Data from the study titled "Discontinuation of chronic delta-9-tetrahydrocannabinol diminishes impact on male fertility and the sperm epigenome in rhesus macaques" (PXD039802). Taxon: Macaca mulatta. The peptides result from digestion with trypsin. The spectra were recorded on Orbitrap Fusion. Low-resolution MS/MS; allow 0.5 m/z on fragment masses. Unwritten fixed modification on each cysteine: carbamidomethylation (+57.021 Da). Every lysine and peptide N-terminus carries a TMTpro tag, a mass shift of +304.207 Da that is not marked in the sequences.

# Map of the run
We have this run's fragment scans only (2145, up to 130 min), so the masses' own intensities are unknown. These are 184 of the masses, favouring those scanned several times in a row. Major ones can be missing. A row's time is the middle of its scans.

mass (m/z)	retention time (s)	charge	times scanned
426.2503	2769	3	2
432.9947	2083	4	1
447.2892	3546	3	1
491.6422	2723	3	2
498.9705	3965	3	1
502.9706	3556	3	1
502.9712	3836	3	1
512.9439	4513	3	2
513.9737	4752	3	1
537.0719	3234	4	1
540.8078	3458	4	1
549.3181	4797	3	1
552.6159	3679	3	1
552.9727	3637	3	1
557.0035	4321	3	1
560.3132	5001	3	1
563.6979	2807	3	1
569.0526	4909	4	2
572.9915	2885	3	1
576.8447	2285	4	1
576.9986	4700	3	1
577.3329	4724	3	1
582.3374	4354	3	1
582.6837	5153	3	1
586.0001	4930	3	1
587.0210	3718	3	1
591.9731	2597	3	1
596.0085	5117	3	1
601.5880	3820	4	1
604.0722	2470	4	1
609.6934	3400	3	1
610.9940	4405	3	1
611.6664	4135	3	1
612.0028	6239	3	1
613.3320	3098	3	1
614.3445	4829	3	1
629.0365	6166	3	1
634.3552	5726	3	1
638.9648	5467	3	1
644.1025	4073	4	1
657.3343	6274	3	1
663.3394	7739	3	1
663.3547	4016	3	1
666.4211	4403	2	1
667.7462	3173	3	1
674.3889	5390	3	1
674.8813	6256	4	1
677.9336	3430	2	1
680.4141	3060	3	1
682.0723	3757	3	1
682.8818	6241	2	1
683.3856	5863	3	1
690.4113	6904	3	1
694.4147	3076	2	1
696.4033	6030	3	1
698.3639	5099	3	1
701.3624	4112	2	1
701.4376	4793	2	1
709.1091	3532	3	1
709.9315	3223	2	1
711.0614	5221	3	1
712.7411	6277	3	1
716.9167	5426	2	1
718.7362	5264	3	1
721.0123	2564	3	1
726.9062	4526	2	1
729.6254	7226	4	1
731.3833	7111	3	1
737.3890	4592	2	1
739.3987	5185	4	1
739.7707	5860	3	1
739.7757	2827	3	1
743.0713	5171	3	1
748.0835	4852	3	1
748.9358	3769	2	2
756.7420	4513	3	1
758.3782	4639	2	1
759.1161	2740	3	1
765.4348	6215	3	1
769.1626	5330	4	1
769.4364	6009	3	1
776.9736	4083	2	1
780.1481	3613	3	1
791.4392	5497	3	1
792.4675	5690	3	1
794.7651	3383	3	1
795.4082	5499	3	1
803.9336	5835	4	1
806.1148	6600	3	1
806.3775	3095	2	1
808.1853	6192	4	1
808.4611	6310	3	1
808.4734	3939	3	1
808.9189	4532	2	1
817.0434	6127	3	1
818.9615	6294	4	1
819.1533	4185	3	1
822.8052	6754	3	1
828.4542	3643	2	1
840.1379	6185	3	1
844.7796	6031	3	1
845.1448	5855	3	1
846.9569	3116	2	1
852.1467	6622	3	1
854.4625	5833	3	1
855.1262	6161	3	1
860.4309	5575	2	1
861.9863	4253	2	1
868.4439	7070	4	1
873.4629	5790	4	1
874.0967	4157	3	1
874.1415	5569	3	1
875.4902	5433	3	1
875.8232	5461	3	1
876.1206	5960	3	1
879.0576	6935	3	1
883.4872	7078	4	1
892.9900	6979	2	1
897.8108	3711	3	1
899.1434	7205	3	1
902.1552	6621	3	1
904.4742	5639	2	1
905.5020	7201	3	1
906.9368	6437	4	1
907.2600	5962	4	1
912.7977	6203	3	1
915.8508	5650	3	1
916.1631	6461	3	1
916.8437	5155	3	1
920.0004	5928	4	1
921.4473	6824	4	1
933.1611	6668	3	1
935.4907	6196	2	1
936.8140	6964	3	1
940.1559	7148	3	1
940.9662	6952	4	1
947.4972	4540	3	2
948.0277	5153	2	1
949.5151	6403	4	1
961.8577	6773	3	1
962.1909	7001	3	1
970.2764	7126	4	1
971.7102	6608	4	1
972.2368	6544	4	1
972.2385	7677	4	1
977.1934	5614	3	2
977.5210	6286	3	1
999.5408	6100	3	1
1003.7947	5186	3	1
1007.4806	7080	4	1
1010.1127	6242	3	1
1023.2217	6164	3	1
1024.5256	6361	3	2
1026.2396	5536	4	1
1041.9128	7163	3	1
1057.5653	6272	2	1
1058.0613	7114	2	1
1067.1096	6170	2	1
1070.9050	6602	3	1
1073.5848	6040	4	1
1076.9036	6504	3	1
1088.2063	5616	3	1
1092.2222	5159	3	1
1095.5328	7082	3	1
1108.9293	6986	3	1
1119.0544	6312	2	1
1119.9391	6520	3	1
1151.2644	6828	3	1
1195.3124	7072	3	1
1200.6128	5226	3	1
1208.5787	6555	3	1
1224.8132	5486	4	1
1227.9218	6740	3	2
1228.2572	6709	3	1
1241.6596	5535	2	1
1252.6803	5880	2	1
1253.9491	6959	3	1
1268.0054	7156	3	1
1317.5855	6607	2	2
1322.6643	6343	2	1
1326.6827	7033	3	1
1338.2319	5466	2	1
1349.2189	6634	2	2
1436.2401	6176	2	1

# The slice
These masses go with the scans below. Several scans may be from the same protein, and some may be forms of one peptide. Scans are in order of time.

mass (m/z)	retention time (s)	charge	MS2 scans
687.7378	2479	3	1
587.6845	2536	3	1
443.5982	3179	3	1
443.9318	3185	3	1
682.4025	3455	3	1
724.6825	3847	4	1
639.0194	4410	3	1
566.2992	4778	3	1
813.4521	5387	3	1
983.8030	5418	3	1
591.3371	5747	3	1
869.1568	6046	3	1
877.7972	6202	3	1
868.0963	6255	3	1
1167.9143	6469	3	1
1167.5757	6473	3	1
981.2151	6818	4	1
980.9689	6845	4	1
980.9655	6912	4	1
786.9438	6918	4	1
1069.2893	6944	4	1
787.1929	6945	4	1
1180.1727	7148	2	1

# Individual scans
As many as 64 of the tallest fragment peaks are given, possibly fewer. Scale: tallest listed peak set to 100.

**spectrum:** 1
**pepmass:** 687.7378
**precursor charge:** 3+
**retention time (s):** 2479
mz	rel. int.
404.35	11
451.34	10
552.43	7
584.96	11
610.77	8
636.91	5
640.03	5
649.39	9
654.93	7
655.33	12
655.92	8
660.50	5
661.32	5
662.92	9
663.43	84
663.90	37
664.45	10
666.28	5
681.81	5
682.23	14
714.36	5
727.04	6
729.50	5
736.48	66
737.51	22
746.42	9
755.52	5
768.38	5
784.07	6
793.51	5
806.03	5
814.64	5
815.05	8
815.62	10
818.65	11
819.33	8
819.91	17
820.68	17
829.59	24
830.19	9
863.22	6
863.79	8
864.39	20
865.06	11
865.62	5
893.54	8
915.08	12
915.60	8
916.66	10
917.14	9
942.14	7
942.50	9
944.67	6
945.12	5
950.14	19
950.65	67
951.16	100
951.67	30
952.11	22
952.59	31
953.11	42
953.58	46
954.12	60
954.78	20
Proposed peptides: {"VSNCQKPSTK": "98%"}
Peak annotations: b6++ 663.43; y4+ 736.48; y9++ 829.59; y4+ iso1 737.51; b1+ 404.35; y5++ 584.96; y1+ 451.34; y6++ 649.39; b8-H2O++ 746.42; b5+ 893.54; y2+ 552.43; b9++ 806.03; b8++ 755.52

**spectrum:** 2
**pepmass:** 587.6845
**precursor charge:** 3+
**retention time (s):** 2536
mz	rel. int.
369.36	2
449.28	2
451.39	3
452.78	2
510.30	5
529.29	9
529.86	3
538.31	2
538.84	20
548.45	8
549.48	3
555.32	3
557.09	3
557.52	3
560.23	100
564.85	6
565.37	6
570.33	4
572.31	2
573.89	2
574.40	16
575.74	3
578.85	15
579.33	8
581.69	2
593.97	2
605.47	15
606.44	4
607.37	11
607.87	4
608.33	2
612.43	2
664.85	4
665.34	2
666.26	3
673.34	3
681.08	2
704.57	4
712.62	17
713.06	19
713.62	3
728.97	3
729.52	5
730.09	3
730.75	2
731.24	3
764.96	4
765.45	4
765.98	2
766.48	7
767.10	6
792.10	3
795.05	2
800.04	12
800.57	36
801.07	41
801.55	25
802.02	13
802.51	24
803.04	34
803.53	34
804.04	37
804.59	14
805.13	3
Proposed peptides: {"KCCVGPK": "90%"}
Peak annotations: y3+ 605.47; b4++ 578.85; b5++ 607.37; b3++ 529.29; y2+ 548.45; y4+ 704.57; y3+ iso1 606.44; y2+ iso1 549.48; y1+ 451.39

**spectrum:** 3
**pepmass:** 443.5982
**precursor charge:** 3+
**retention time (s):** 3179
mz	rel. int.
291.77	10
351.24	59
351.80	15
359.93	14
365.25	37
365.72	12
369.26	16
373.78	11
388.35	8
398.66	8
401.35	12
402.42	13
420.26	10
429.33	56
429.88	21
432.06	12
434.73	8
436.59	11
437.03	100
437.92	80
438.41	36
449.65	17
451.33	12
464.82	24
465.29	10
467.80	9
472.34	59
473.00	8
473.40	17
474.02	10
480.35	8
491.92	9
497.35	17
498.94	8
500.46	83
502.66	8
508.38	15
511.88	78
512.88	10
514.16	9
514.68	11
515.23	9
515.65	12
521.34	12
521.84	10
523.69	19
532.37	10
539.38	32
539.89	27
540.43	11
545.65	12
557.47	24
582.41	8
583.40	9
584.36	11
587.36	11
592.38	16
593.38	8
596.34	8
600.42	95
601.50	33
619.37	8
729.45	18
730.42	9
Proposed peptides: {"TWHQALLR": "98%"}
Peak annotations: y5+ 600.42; y4+ 472.34; b4++ 429.33; b3++ 365.25; y5+ iso1 601.50; b5++ 464.82; b3+ 729.45; b2+ 592.38; y6++ 369.26; b6++ 521.34; y3+ 401.35; b3+ iso1 730.42; b2+ iso1 593.38

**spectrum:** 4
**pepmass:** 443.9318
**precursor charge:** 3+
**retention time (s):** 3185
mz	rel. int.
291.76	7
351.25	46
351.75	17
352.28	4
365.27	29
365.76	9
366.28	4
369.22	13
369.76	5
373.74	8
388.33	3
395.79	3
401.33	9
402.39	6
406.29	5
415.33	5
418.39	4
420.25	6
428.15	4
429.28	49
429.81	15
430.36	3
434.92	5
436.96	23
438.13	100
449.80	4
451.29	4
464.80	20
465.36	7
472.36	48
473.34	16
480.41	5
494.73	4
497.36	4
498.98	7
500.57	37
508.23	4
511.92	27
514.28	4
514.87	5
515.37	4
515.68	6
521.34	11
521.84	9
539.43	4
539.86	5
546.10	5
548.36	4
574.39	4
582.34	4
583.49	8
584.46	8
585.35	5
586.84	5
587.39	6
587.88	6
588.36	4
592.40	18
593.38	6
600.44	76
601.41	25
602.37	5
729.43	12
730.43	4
Proposed peptides: {"TWHQALLR at M+1": "99%"}
Peak annotations: y5+ 600.44; b4++ 429.28; y4+ 472.36; b3++ 365.27; y5+ iso1 601.41; b5++ 464.80; b2+ 592.40; y4+ iso1 473.34; y6++ 369.22; b3+ 729.43; b6++ 521.34; y3+ 401.33; b2+ iso1 593.38; b1+ 406.29; b3+ iso1 730.43; b2-H2O+ 574.39

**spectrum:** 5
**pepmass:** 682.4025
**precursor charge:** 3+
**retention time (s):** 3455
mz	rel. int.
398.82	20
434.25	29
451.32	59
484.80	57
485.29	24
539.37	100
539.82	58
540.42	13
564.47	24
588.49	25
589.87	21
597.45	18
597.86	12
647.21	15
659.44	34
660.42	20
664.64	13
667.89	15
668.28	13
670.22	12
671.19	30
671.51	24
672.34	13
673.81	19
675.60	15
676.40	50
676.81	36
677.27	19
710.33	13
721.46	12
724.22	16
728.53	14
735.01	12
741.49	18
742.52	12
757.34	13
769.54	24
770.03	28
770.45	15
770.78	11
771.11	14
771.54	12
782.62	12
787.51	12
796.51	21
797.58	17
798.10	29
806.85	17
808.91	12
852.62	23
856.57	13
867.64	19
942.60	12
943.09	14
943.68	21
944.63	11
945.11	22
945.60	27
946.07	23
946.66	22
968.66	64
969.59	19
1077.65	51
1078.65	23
Proposed peptides: {"GIIAHATPQCQIK": "99%"}
Peak annotations: y6++ 539.37; b7+ 968.66; y1+ 451.32; b7++ 484.80; y6+ 1077.65; precursor-H2O+++ 676.40; b4+ 659.44; b12++ 798.10; b3+ 588.49; y2+ 564.47; y6+ iso1 1078.65; y4+ 852.62; y7++ 589.87; b5+ 796.51; b5++ 398.82; b7+ iso1 969.59; b6+ 867.64; b11++ 741.49; b9++ 597.45

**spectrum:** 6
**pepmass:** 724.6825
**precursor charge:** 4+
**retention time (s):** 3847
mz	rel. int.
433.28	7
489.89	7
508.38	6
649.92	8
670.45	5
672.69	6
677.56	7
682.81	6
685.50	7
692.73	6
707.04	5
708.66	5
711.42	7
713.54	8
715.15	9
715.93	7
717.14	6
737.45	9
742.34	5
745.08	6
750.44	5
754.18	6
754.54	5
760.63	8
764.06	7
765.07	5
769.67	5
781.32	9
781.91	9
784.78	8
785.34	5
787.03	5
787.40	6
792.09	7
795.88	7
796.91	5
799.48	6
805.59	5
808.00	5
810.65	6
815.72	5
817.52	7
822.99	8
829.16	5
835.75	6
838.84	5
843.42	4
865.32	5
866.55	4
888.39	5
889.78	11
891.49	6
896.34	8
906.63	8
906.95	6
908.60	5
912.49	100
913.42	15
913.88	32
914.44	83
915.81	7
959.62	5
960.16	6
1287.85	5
Proposed peptides: {"KQINNYVEKETQGK": "90%"}
Peak annotations: y4+ or b1+ 737.45; y8++ 764.06; b8++ 799.48; y2+ 508.38; y11++ 959.62

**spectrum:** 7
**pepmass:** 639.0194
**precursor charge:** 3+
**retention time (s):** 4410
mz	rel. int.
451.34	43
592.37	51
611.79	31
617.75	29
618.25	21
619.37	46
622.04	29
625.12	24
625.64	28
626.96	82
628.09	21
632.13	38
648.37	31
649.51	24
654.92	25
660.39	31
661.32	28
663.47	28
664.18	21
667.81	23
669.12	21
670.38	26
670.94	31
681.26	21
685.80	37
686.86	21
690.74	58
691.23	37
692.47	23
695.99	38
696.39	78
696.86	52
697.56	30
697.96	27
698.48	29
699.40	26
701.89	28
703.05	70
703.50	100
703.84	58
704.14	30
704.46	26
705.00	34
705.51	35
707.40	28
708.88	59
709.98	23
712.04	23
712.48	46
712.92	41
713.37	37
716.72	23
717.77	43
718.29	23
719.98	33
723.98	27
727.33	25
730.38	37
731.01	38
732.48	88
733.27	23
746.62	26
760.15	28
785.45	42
Proposed peptides: {"SVQLPTTVHNIMDR": "90%"}
Peak annotations: b4+ 732.48; y10++ 592.37; b3+ 619.37; y6+ 785.45; y12++ 712.92; y5+ 648.37

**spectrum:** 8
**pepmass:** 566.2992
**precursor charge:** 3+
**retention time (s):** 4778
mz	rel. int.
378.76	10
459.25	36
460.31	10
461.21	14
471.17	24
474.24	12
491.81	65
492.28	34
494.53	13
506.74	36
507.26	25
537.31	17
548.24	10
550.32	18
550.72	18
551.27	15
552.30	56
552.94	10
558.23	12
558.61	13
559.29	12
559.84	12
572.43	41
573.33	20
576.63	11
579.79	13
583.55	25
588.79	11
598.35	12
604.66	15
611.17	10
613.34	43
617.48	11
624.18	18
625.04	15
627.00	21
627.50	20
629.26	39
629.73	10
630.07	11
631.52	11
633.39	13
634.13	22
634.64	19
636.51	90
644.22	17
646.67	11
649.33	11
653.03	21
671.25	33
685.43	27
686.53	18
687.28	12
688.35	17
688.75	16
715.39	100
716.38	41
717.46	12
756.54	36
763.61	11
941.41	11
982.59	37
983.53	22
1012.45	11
Proposed peptides: {"SCYPEALLHFR": "99%"}
Peak annotations: b3+ 715.39; y8++ 491.81; b2+ 552.30; b3+ iso1 716.38; y4+ 572.43; y8+ 982.59; b6++ 506.74; y6+ 756.54; y3+ 459.25; y5+ 685.43; b5++ 471.17; y8+ iso1 983.53; b9++ 688.35; b6+ 1012.45; b5+ 941.41; y6++ 378.76; y3+ iso1 460.31

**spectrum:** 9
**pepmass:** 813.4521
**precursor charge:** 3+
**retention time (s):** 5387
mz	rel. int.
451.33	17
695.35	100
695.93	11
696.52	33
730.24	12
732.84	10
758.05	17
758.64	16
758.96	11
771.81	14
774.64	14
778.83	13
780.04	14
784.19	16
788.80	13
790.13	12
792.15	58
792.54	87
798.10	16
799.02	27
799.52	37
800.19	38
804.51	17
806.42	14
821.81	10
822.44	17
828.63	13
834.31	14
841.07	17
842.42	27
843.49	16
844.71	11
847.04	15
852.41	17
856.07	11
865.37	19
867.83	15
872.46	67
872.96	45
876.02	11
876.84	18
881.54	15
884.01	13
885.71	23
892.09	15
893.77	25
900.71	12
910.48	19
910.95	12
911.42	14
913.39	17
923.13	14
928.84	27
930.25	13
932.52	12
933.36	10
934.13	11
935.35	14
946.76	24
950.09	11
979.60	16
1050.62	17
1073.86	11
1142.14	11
Proposed peptides: {"M[Oxidation]LEQPEIQVAHFPFK": "99%"}
Peak annotations: y3+ 695.35; b12++ 872.46; b11++ 799.02; y4+ 842.42; y6+ 1050.62; b4+ 822.44; y1+ 451.33; y4+ iso1 843.49; y5+ 979.60; y9++ 695.93

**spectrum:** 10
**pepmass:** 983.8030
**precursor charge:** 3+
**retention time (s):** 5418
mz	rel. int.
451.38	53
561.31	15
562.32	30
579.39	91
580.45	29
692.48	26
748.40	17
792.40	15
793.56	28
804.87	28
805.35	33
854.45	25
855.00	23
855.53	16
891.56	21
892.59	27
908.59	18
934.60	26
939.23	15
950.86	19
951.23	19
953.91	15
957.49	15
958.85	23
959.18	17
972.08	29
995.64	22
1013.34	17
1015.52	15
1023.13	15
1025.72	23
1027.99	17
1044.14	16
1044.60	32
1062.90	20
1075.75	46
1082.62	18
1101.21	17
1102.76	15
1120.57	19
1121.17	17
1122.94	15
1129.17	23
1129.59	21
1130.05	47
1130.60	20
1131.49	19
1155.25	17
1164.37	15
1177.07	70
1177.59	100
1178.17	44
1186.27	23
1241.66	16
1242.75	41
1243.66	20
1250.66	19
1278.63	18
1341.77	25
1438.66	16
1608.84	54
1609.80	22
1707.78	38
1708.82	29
Proposed peptides: {"GFQCCSSFCGIVCSSDTLQK": "99%"}
Peak annotations: y2+ 579.39; b18-H2O++ 1177.07; b11+ 1608.84; y1+ 451.38; y8+ 1242.75; b12+ 1707.78; b11++ 805.35; b6+ 1044.60; b12+ iso1 1708.82; y2+ iso1 580.45; y4+ 793.56; b13++ 934.60; y3+ 692.48; b12++ 854.45; y9+ 1341.77; b18++ 1186.27; b11+ iso1 1609.80; y6+ 995.64; b17++ 1129.59; y5-NH3+ 891.56; y8+ iso1 1243.66; b17-H2O++ 1120.57; b8+ 1278.63; y5+ 908.59; y7+ 1082.62; b10++ 748.40; b9+ 1438.66; y14++ 953.91; b5+ 957.49

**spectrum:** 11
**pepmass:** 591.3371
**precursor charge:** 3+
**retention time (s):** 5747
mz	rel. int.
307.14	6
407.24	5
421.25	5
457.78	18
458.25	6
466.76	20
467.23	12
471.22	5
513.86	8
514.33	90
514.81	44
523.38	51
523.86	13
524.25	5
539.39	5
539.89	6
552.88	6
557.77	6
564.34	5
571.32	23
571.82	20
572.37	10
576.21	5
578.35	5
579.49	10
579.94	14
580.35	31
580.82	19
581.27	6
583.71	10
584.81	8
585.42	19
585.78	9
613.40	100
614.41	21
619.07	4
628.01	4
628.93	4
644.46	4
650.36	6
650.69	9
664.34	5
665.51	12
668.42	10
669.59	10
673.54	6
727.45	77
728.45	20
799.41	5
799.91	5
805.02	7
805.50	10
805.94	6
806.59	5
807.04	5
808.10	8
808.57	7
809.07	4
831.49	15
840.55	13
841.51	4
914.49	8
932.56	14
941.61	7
Proposed peptides: {"YLSYTLNPDLIR": "99%"}
Peak annotations: y5+ 613.40; b6-H2O++ 514.33; y6+ 727.45; b6++ 523.38; b7++ 580.35; b7-H2O++ 571.32; y5+ iso1 614.41; y6+ iso1 728.45; precursor-H2O+++ 585.42; b4+ 831.49; b5+ 932.56; y7+ 840.55; b3+ 668.42; b5-H2O+ 914.49; y8+ 941.61; y9++ 552.88; y7+ iso1 841.51

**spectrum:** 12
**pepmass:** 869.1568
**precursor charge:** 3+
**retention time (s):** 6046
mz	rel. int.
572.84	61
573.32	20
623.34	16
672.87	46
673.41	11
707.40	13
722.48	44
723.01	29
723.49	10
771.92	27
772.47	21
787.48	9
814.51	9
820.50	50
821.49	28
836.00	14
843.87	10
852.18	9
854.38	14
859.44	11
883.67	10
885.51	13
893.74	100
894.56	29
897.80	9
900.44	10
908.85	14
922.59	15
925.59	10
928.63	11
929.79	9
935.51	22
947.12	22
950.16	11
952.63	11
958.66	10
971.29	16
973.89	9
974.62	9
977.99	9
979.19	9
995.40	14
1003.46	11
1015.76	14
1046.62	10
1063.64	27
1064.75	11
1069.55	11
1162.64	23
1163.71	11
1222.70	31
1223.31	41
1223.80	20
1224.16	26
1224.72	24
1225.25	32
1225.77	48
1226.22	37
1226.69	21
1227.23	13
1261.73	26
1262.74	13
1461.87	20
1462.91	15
Proposed peptides: {"YEKDTVVVQDLGNIFTR": "99%"}
Peak annotations: b10++ 893.74; b4++ 572.84; y7+ 820.50; b6++ 672.87; b7++ 722.48; y7+ iso1 821.49; b8++ 771.92; y9+ 1063.64; y11+ 1261.73; y10+ 1162.64; y8+ 935.51; y13+ 1461.87; b5++ 623.34; y13+ iso1 1462.91; b9++ 836.00; y11+ iso1 1262.74; y6+ 707.40; y10+ iso1 1163.71; b11++ 950.16; y9+ iso1 1064.75; y16++ 1069.55

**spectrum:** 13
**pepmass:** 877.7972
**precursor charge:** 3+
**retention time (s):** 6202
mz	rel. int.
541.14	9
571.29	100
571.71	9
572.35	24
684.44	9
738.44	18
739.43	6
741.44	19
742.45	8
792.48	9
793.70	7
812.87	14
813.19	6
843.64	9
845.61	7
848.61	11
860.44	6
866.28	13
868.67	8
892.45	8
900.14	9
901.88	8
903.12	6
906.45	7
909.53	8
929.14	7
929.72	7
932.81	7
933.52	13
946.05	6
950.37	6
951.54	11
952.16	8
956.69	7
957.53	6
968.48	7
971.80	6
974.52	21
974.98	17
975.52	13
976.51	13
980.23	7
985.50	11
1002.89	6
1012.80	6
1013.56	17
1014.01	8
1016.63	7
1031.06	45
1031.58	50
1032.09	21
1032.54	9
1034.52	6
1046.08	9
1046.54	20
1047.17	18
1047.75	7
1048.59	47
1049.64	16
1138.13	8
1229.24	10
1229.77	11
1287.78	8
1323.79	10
Proposed peptides: {"CSWPGGVPAASLQFQGLPEGIR": "90%"}
Peak annotations: y5+ 571.29; b7+ 1048.59; b17++ 1031.06; b16++ 974.52; y7+ 741.44; b3+ 738.44; b7+ iso1 1049.64; b21++ 1229.24; y6+ 684.44; y15++ 792.48; b5+ 892.45; b10+ 1287.78; y7+ iso1 742.45; y9+ 1016.63; b3+ iso1 739.43; b15++ 946.05

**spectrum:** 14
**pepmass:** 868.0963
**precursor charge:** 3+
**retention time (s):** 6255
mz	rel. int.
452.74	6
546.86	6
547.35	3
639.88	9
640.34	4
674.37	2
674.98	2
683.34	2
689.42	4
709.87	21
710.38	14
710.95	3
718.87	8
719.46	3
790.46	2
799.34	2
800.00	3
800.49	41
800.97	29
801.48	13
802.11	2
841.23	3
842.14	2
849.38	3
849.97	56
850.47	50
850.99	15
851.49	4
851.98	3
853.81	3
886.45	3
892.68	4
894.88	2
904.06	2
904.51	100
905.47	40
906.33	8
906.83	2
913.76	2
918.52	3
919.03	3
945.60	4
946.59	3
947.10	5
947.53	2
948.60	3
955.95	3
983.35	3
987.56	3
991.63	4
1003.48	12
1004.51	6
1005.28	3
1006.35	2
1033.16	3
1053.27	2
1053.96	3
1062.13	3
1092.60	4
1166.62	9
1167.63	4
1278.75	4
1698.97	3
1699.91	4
Proposed peptides: {"DGLVGAQFWSAYVPCQTQDR": "90%"}
Peak annotations: y7+ 904.51; b13++ 849.97; b12++ 800.49; y7+ iso1 905.47; b11-H2O++ 709.87; y8+ 1003.48; b9++ 639.88; y9+ 1166.62; y8+ iso1 1004.51; y7++ 452.74; y9+ iso1 1167.63; b13+ iso1 1699.91; b7+ 945.60; b4+ 689.42; b8+ 1092.60; b9+ 1278.75; b13+ 1698.97; b7+ iso1 946.59; y7-H2O+ 886.45; y6-NH3+ 790.46

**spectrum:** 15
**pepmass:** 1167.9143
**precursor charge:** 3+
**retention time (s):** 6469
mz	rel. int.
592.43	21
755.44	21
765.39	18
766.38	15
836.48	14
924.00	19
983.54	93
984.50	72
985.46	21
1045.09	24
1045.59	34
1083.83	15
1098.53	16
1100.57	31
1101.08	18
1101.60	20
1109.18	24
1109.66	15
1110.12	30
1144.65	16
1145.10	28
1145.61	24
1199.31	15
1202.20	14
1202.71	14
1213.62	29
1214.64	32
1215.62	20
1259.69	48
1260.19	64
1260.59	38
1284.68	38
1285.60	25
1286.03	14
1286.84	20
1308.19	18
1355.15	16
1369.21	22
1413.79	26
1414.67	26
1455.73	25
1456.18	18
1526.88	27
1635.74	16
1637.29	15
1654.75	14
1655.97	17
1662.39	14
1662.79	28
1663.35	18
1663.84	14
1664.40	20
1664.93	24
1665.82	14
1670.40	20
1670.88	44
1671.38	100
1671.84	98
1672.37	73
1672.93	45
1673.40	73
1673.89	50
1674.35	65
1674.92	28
Proposed peptides: {"STVYCN[Deamidated]AIAQGGEKEWDFAWEQFR": "65%", "STVYCNAIAQGGEKEWDFAWEQ[Deamidated]FR": "5%"}
Peak annotations (best match): y7+ 983.54; y7+ iso1 984.50; b17++ 1260.19; y9+ 1284.68; b8+ 1214.64; b21++ 1526.88; b10+ or y10+ 1413.79; y21++ 1455.73; y9+ iso1 1285.60; y14++ or b14++ 1045.09; y15++ 1109.18; b19++ 1369.21; b4+ or b12-H2O++ 755.44; b3+ 592.43; b8+ iso1 1215.62; y5+ 765.39; y16++ 1144.65; y8+ 1098.53; y6+ 836.48; b16++ 1202.71

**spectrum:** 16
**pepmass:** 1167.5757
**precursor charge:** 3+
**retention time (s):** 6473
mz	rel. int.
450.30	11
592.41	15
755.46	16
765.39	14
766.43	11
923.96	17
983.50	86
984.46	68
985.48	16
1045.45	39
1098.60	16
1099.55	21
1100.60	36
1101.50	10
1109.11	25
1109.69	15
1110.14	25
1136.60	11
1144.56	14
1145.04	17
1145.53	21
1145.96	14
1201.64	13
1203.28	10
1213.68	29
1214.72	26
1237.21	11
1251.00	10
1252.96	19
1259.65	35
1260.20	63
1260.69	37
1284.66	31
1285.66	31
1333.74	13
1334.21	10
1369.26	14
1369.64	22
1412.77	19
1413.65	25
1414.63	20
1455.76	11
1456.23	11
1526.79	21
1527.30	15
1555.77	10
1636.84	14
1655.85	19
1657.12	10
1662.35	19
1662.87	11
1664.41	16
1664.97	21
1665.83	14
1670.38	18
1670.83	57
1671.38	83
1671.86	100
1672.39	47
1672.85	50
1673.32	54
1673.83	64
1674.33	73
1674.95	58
Proposed peptides: {"STVYCNAIAQGGEKEWDFAWEQFR": "99%"}
Peak annotations: y7+ 983.50; y7+ iso1 984.46; y14++ 1045.45; b7+ 1100.60; b17++ 1259.65; y9+ or b9+ 1284.66; b8+ 1213.68; b8+ iso1 1214.72; y15++ or b15++ 1109.11; y10+ 1413.65; b12+ 1526.79; y10+ iso1 1414.63; b10+ 1412.77; b13+ 1655.85; y16++ 1145.04; y8+ 1098.60; b4+ 755.46; b3+ 592.41; y5+ 765.39; y3+ 450.30; b7+ iso1 1101.50

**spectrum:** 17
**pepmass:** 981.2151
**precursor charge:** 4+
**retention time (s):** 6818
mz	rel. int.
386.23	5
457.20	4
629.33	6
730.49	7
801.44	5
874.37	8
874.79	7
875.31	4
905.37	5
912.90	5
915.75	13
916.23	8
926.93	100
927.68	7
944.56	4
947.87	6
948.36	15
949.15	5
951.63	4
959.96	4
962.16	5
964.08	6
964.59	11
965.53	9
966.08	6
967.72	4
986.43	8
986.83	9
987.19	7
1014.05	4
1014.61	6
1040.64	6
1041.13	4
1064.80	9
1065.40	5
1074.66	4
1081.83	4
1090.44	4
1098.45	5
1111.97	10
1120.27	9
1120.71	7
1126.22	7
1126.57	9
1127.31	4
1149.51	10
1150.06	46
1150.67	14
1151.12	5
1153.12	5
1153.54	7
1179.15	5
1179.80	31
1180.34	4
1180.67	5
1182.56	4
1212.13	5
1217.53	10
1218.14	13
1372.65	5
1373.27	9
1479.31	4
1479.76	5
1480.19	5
Proposed peptides: {"MVFYIEACESGSMMN[Deamidated]HLPDNINVYATTAANPR": "25%", "MVFYIEACESGSMMNHLPDNINVYATTAANPR at M+1": "20%", "MVFYIEACESGSMMNHLPDN[Deamidated]INVYATTAANPR": "15%", "MVFYIEACESGSMMNHLPDNIN[Deamidated]VYATTAANPR": "15%"}
Peak annotations (best match): y9+ 964.59; b21++ 1373.27; y9+ iso1 965.53; y7+ 730.49; b17++ 1153.54; y6+ 629.33; y8+ 801.44; b23++ 1479.76; y3+ 386.23; y4+ 457.20

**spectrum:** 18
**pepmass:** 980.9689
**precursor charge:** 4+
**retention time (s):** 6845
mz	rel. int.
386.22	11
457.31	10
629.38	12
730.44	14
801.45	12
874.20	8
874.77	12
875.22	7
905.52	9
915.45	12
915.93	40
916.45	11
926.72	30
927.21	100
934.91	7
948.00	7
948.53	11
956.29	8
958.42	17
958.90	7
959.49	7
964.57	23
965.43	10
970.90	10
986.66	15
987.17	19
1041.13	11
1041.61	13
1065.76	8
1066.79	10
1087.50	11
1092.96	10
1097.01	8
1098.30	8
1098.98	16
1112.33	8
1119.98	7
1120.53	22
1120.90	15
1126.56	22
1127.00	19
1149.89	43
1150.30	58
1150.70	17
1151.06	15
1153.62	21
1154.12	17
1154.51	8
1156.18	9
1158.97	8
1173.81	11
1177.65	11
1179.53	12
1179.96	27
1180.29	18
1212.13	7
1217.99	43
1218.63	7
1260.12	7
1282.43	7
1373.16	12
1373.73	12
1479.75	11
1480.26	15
Proposed peptides: {"MVFYIEACESGSMMNHLPDNINVYATTAANPR": "90%"}
Peak annotations: y9+ 964.57; b5+ 958.42; y7+ 730.44; y8+ 801.45; y6+ 629.38; y3+ 386.22; y11+ 1177.65; b6+ or b16-H2O++ 1087.50; y4+ 457.31; y9+ iso1 965.43

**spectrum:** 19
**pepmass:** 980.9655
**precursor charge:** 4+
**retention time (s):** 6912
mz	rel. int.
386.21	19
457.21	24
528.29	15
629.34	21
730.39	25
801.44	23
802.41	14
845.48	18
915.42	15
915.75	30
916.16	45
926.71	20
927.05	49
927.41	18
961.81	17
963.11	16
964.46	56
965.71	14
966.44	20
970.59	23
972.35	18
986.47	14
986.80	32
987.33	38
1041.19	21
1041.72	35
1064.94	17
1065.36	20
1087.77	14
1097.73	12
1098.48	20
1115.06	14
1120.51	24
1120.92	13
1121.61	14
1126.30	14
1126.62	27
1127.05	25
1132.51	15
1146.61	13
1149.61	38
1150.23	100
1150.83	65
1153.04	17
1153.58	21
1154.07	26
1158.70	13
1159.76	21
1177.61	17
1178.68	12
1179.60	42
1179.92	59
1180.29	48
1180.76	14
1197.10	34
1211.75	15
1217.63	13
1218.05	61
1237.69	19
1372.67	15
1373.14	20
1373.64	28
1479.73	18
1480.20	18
The same precursor as scan 18. The peaks in common include that scan's y3+, y4+, y6+, y7+, y8+, y9+ and y11+.
Proposed peptides: {"MVFYIEACESGSMMNHLPDNINVYATTAANPR": "90%"}
Peak annotations: y9+ 964.46; y7+ 730.39; y4+ 457.21; y8+ 801.44; y6+ 629.34; y3+ 386.21; y23++ 1237.69; b4+ 845.48; y11+ 1177.61; b17++ 1153.04; y5+ 528.29; b21++ 1372.67; y8+ iso1 802.41; b7+ 1158.70; y11+ iso1 1178.68

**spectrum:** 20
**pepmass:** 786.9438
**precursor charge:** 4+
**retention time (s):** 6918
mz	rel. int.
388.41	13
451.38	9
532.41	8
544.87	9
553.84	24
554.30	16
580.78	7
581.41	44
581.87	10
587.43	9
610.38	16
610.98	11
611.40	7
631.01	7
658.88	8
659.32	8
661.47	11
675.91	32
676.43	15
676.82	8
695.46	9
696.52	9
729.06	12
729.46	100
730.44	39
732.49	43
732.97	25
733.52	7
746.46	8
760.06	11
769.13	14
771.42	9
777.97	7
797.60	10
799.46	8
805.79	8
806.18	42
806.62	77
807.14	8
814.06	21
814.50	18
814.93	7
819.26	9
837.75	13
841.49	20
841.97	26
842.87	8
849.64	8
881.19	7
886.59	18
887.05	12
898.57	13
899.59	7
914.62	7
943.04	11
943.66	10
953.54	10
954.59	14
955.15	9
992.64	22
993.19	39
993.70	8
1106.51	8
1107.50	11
Proposed peptides: {"AGFIQDTSLILYEEVKPNLTER": "90%"}
Peak annotations: y6+ 729.46; y7++ 581.41; b11++ 732.49; y6+ iso1 730.44; b10++ 675.91; b15++ 992.64; b12++ 814.06; y11++ 841.49; y13++ 954.59; b8-NH3+ 1107.50; b14++ 943.04; y10++ 760.06; y9++ 695.46; b8-H2O+ 1106.51

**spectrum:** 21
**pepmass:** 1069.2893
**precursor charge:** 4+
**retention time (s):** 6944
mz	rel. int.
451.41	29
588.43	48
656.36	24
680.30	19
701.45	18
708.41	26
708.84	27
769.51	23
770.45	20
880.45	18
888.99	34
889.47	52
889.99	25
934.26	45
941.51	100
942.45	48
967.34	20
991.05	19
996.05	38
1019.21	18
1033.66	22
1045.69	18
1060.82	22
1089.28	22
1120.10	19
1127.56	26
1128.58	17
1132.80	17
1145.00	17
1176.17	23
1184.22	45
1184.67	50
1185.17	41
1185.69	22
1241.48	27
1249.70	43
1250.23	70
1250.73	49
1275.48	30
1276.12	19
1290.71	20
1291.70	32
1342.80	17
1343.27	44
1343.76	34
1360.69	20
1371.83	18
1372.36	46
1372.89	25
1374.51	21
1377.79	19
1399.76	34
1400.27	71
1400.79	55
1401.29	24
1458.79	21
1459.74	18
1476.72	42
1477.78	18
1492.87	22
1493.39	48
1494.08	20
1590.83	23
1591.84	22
Proposed peptides: {"STYLGDWYSVNWMEDSDVEDLTKETLHK": "99%"}
Peak annotations: b6+ 941.51; b6+ iso1 942.45; y2+ 588.43; y15++ 1184.22; y16++ 1249.70; b10+ 1476.72; y18++ 1399.76; b19++ 1291.70; b27+++ 1275.48; y1+ 451.41; b7+ 1127.56; b3+ 656.36; b4+ 769.51; b11+ 1590.83; y20++ 1492.87; b11+ iso1 1591.84; b10-H2O+ 1458.79; b8+ 1290.71; b16++ or y14++ 1120.10; b9+ 1377.79; y3+ 701.45; b10+ iso1 1477.78; b10-H2O+ iso1 1459.74; b14++ 1019.21; y17++ 1342.80; b7+ iso1 1128.58

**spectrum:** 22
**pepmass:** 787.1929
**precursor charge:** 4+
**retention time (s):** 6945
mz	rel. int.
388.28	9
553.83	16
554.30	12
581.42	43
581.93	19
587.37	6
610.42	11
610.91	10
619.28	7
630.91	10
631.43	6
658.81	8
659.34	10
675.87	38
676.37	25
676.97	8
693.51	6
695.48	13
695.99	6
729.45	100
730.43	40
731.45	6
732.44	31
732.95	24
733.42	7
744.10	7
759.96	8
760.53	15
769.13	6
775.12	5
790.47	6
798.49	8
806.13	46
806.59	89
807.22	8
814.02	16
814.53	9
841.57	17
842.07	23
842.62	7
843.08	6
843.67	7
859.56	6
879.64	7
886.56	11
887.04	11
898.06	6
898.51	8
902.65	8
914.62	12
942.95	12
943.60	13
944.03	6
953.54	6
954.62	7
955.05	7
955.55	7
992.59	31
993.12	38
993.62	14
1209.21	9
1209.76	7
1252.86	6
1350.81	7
Proposed peptides: {"AGFIQDTSLILYEEVKPNLTER at M+1": "75%", "AGFIQDTSLILYEEVKPN[Deamidated]LTER": "5%"}
Peak annotations (best match): y6+ 729.45; y7++ 581.42; y6+ iso1 730.43; b10++ 675.87; b11++ 732.44; b15++ 992.59; y11++ 841.57; b12++ 814.02; y9++ 695.48; b14++ 942.95; y8++ or y13-H2O+++ 630.91; y3-NH3+ 388.28; y10++ 759.96; y13++ 954.62; b10+ 1350.81; b4+ 693.51; y12++ 898.06

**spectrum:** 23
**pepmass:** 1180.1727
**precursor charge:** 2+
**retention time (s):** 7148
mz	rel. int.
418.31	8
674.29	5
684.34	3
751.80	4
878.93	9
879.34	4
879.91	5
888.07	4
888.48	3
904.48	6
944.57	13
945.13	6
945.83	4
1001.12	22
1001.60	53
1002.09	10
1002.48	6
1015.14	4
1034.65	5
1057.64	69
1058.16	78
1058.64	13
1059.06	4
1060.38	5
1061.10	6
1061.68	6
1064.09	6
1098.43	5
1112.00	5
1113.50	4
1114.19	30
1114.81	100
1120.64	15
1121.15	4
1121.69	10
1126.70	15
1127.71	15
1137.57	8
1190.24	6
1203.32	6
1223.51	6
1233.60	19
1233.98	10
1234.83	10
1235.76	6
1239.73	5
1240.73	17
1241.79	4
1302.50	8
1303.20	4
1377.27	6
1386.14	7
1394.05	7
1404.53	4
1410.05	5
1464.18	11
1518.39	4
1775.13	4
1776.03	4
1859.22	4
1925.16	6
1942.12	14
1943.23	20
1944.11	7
Proposed peptides: {"IPEFLSELPEDTVLLLLN": "90%"}
Peak annotations: y17+ iso1 1943.23; b8+ 1233.60; y10+ 1126.70; b7+ 1120.64; y17+ 1942.12; b1+ 418.31; b5+ 904.48; y17-NH3+ 1925.16; y11+ 1239.73; b13+ 1775.13; b13+ iso1 1776.03

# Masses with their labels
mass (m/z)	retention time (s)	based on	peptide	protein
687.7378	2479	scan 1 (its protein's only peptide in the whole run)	VSNCQKPSTK	Plastocyanin-like domain-containing protein (A0A5F8AU36) (rests on one peptide)
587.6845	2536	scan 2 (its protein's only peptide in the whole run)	KCCVGPK	DEFB129 (rests on one peptide)
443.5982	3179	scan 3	TWHQALLR	CTSA
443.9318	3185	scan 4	TWHQALLR at M+1	CTSA
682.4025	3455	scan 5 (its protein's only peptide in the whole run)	GIIAHATPQCQIK	PLA1A (rests on one peptide)
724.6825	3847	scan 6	KQINNYVEKETQGK	SERPINA1
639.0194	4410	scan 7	SVQLPTTVHNIMDR	ANPEP
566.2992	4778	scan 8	SCYPEALLHFR	LGMN
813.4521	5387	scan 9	M[Oxidation]LEQPEIQVAHFPFK	SERPINF2
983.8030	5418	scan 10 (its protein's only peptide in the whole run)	GFQCCSSFCGIVCSSDTLQK	Protein WFDC13 (A0A8J8YPN9) (rests on one peptide)
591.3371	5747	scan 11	YLSYTLNPDLIR	ANPEP
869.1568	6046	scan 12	YEKDTVVVQDLGNIFTR	CTSA
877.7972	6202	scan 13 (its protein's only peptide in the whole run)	CSWPGGVPAASLQFQGLPEGIR	VSIG10L (rests on one peptide)
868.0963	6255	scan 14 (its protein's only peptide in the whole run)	DGLVGAQFWSAYVPCQTQDR	Dipeptidase (A0A8J8XBJ6) (rests on one peptide)
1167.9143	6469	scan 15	STVYCN[Deamidated]AIAQGGEKEWDFAWEQFR (uncertain)	ANPEP, if the peptide is right
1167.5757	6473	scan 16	STVYCNAIAQGGEKEWDFAWEQFR	ANPEP
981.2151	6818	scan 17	MVFYIEACESGSMMN[Deamidated]HLPDNINVYATTAANPR (only a guess)	LGMN, if the peptide is right
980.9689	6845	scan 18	MVFYIEACESGSMMNHLPDNINVYATTAANPR	LGMN
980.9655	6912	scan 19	MVFYIEACESGSMMNHLPDNINVYATTAANPR	LGMN
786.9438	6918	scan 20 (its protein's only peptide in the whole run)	AGFIQDTSLILYEEVKPNLTER	USP7 (rests on one peptide)
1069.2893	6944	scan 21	STYLGDWYSVNWMEDSDVEDLTKETLHK	LGMN
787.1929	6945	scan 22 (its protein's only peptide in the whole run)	AGFIQDTSLILYEEVKPNLTER at M+1 (uncertain)	USP7 (rests on one peptide)
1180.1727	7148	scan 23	IPEFLSELPEDTVLLLLN	SERPINF2

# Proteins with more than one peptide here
- Scans 3, 4 and 12: 2 peptides of Carboxypeptidase (CTSA, F7G1E1). These scans cover residues 305-321 and 327-334 of its 494 residues.
- Scans 7, 11 and 16: 3 peptides of Aminopeptidase (ANPEP, F6VKN1). These scans cover residues 528-541, 793-816 and 843-854 of its 966 residues. Scan 15 may belong here too.
- Scans 8, 18, 19 and 21: 3 peptides of Legumain (LGMN, G7MZ11). These scans cover residues 182-213, 226-253 and 377-387 of its 433 residues. Scan 17 may belong here too.
- Scans 9 and 23: 2 peptides of Serpin family F member 2 (SERPINF2, F7BTD3). These scans cover residues 319-336 and 382-396 of its 594 residues.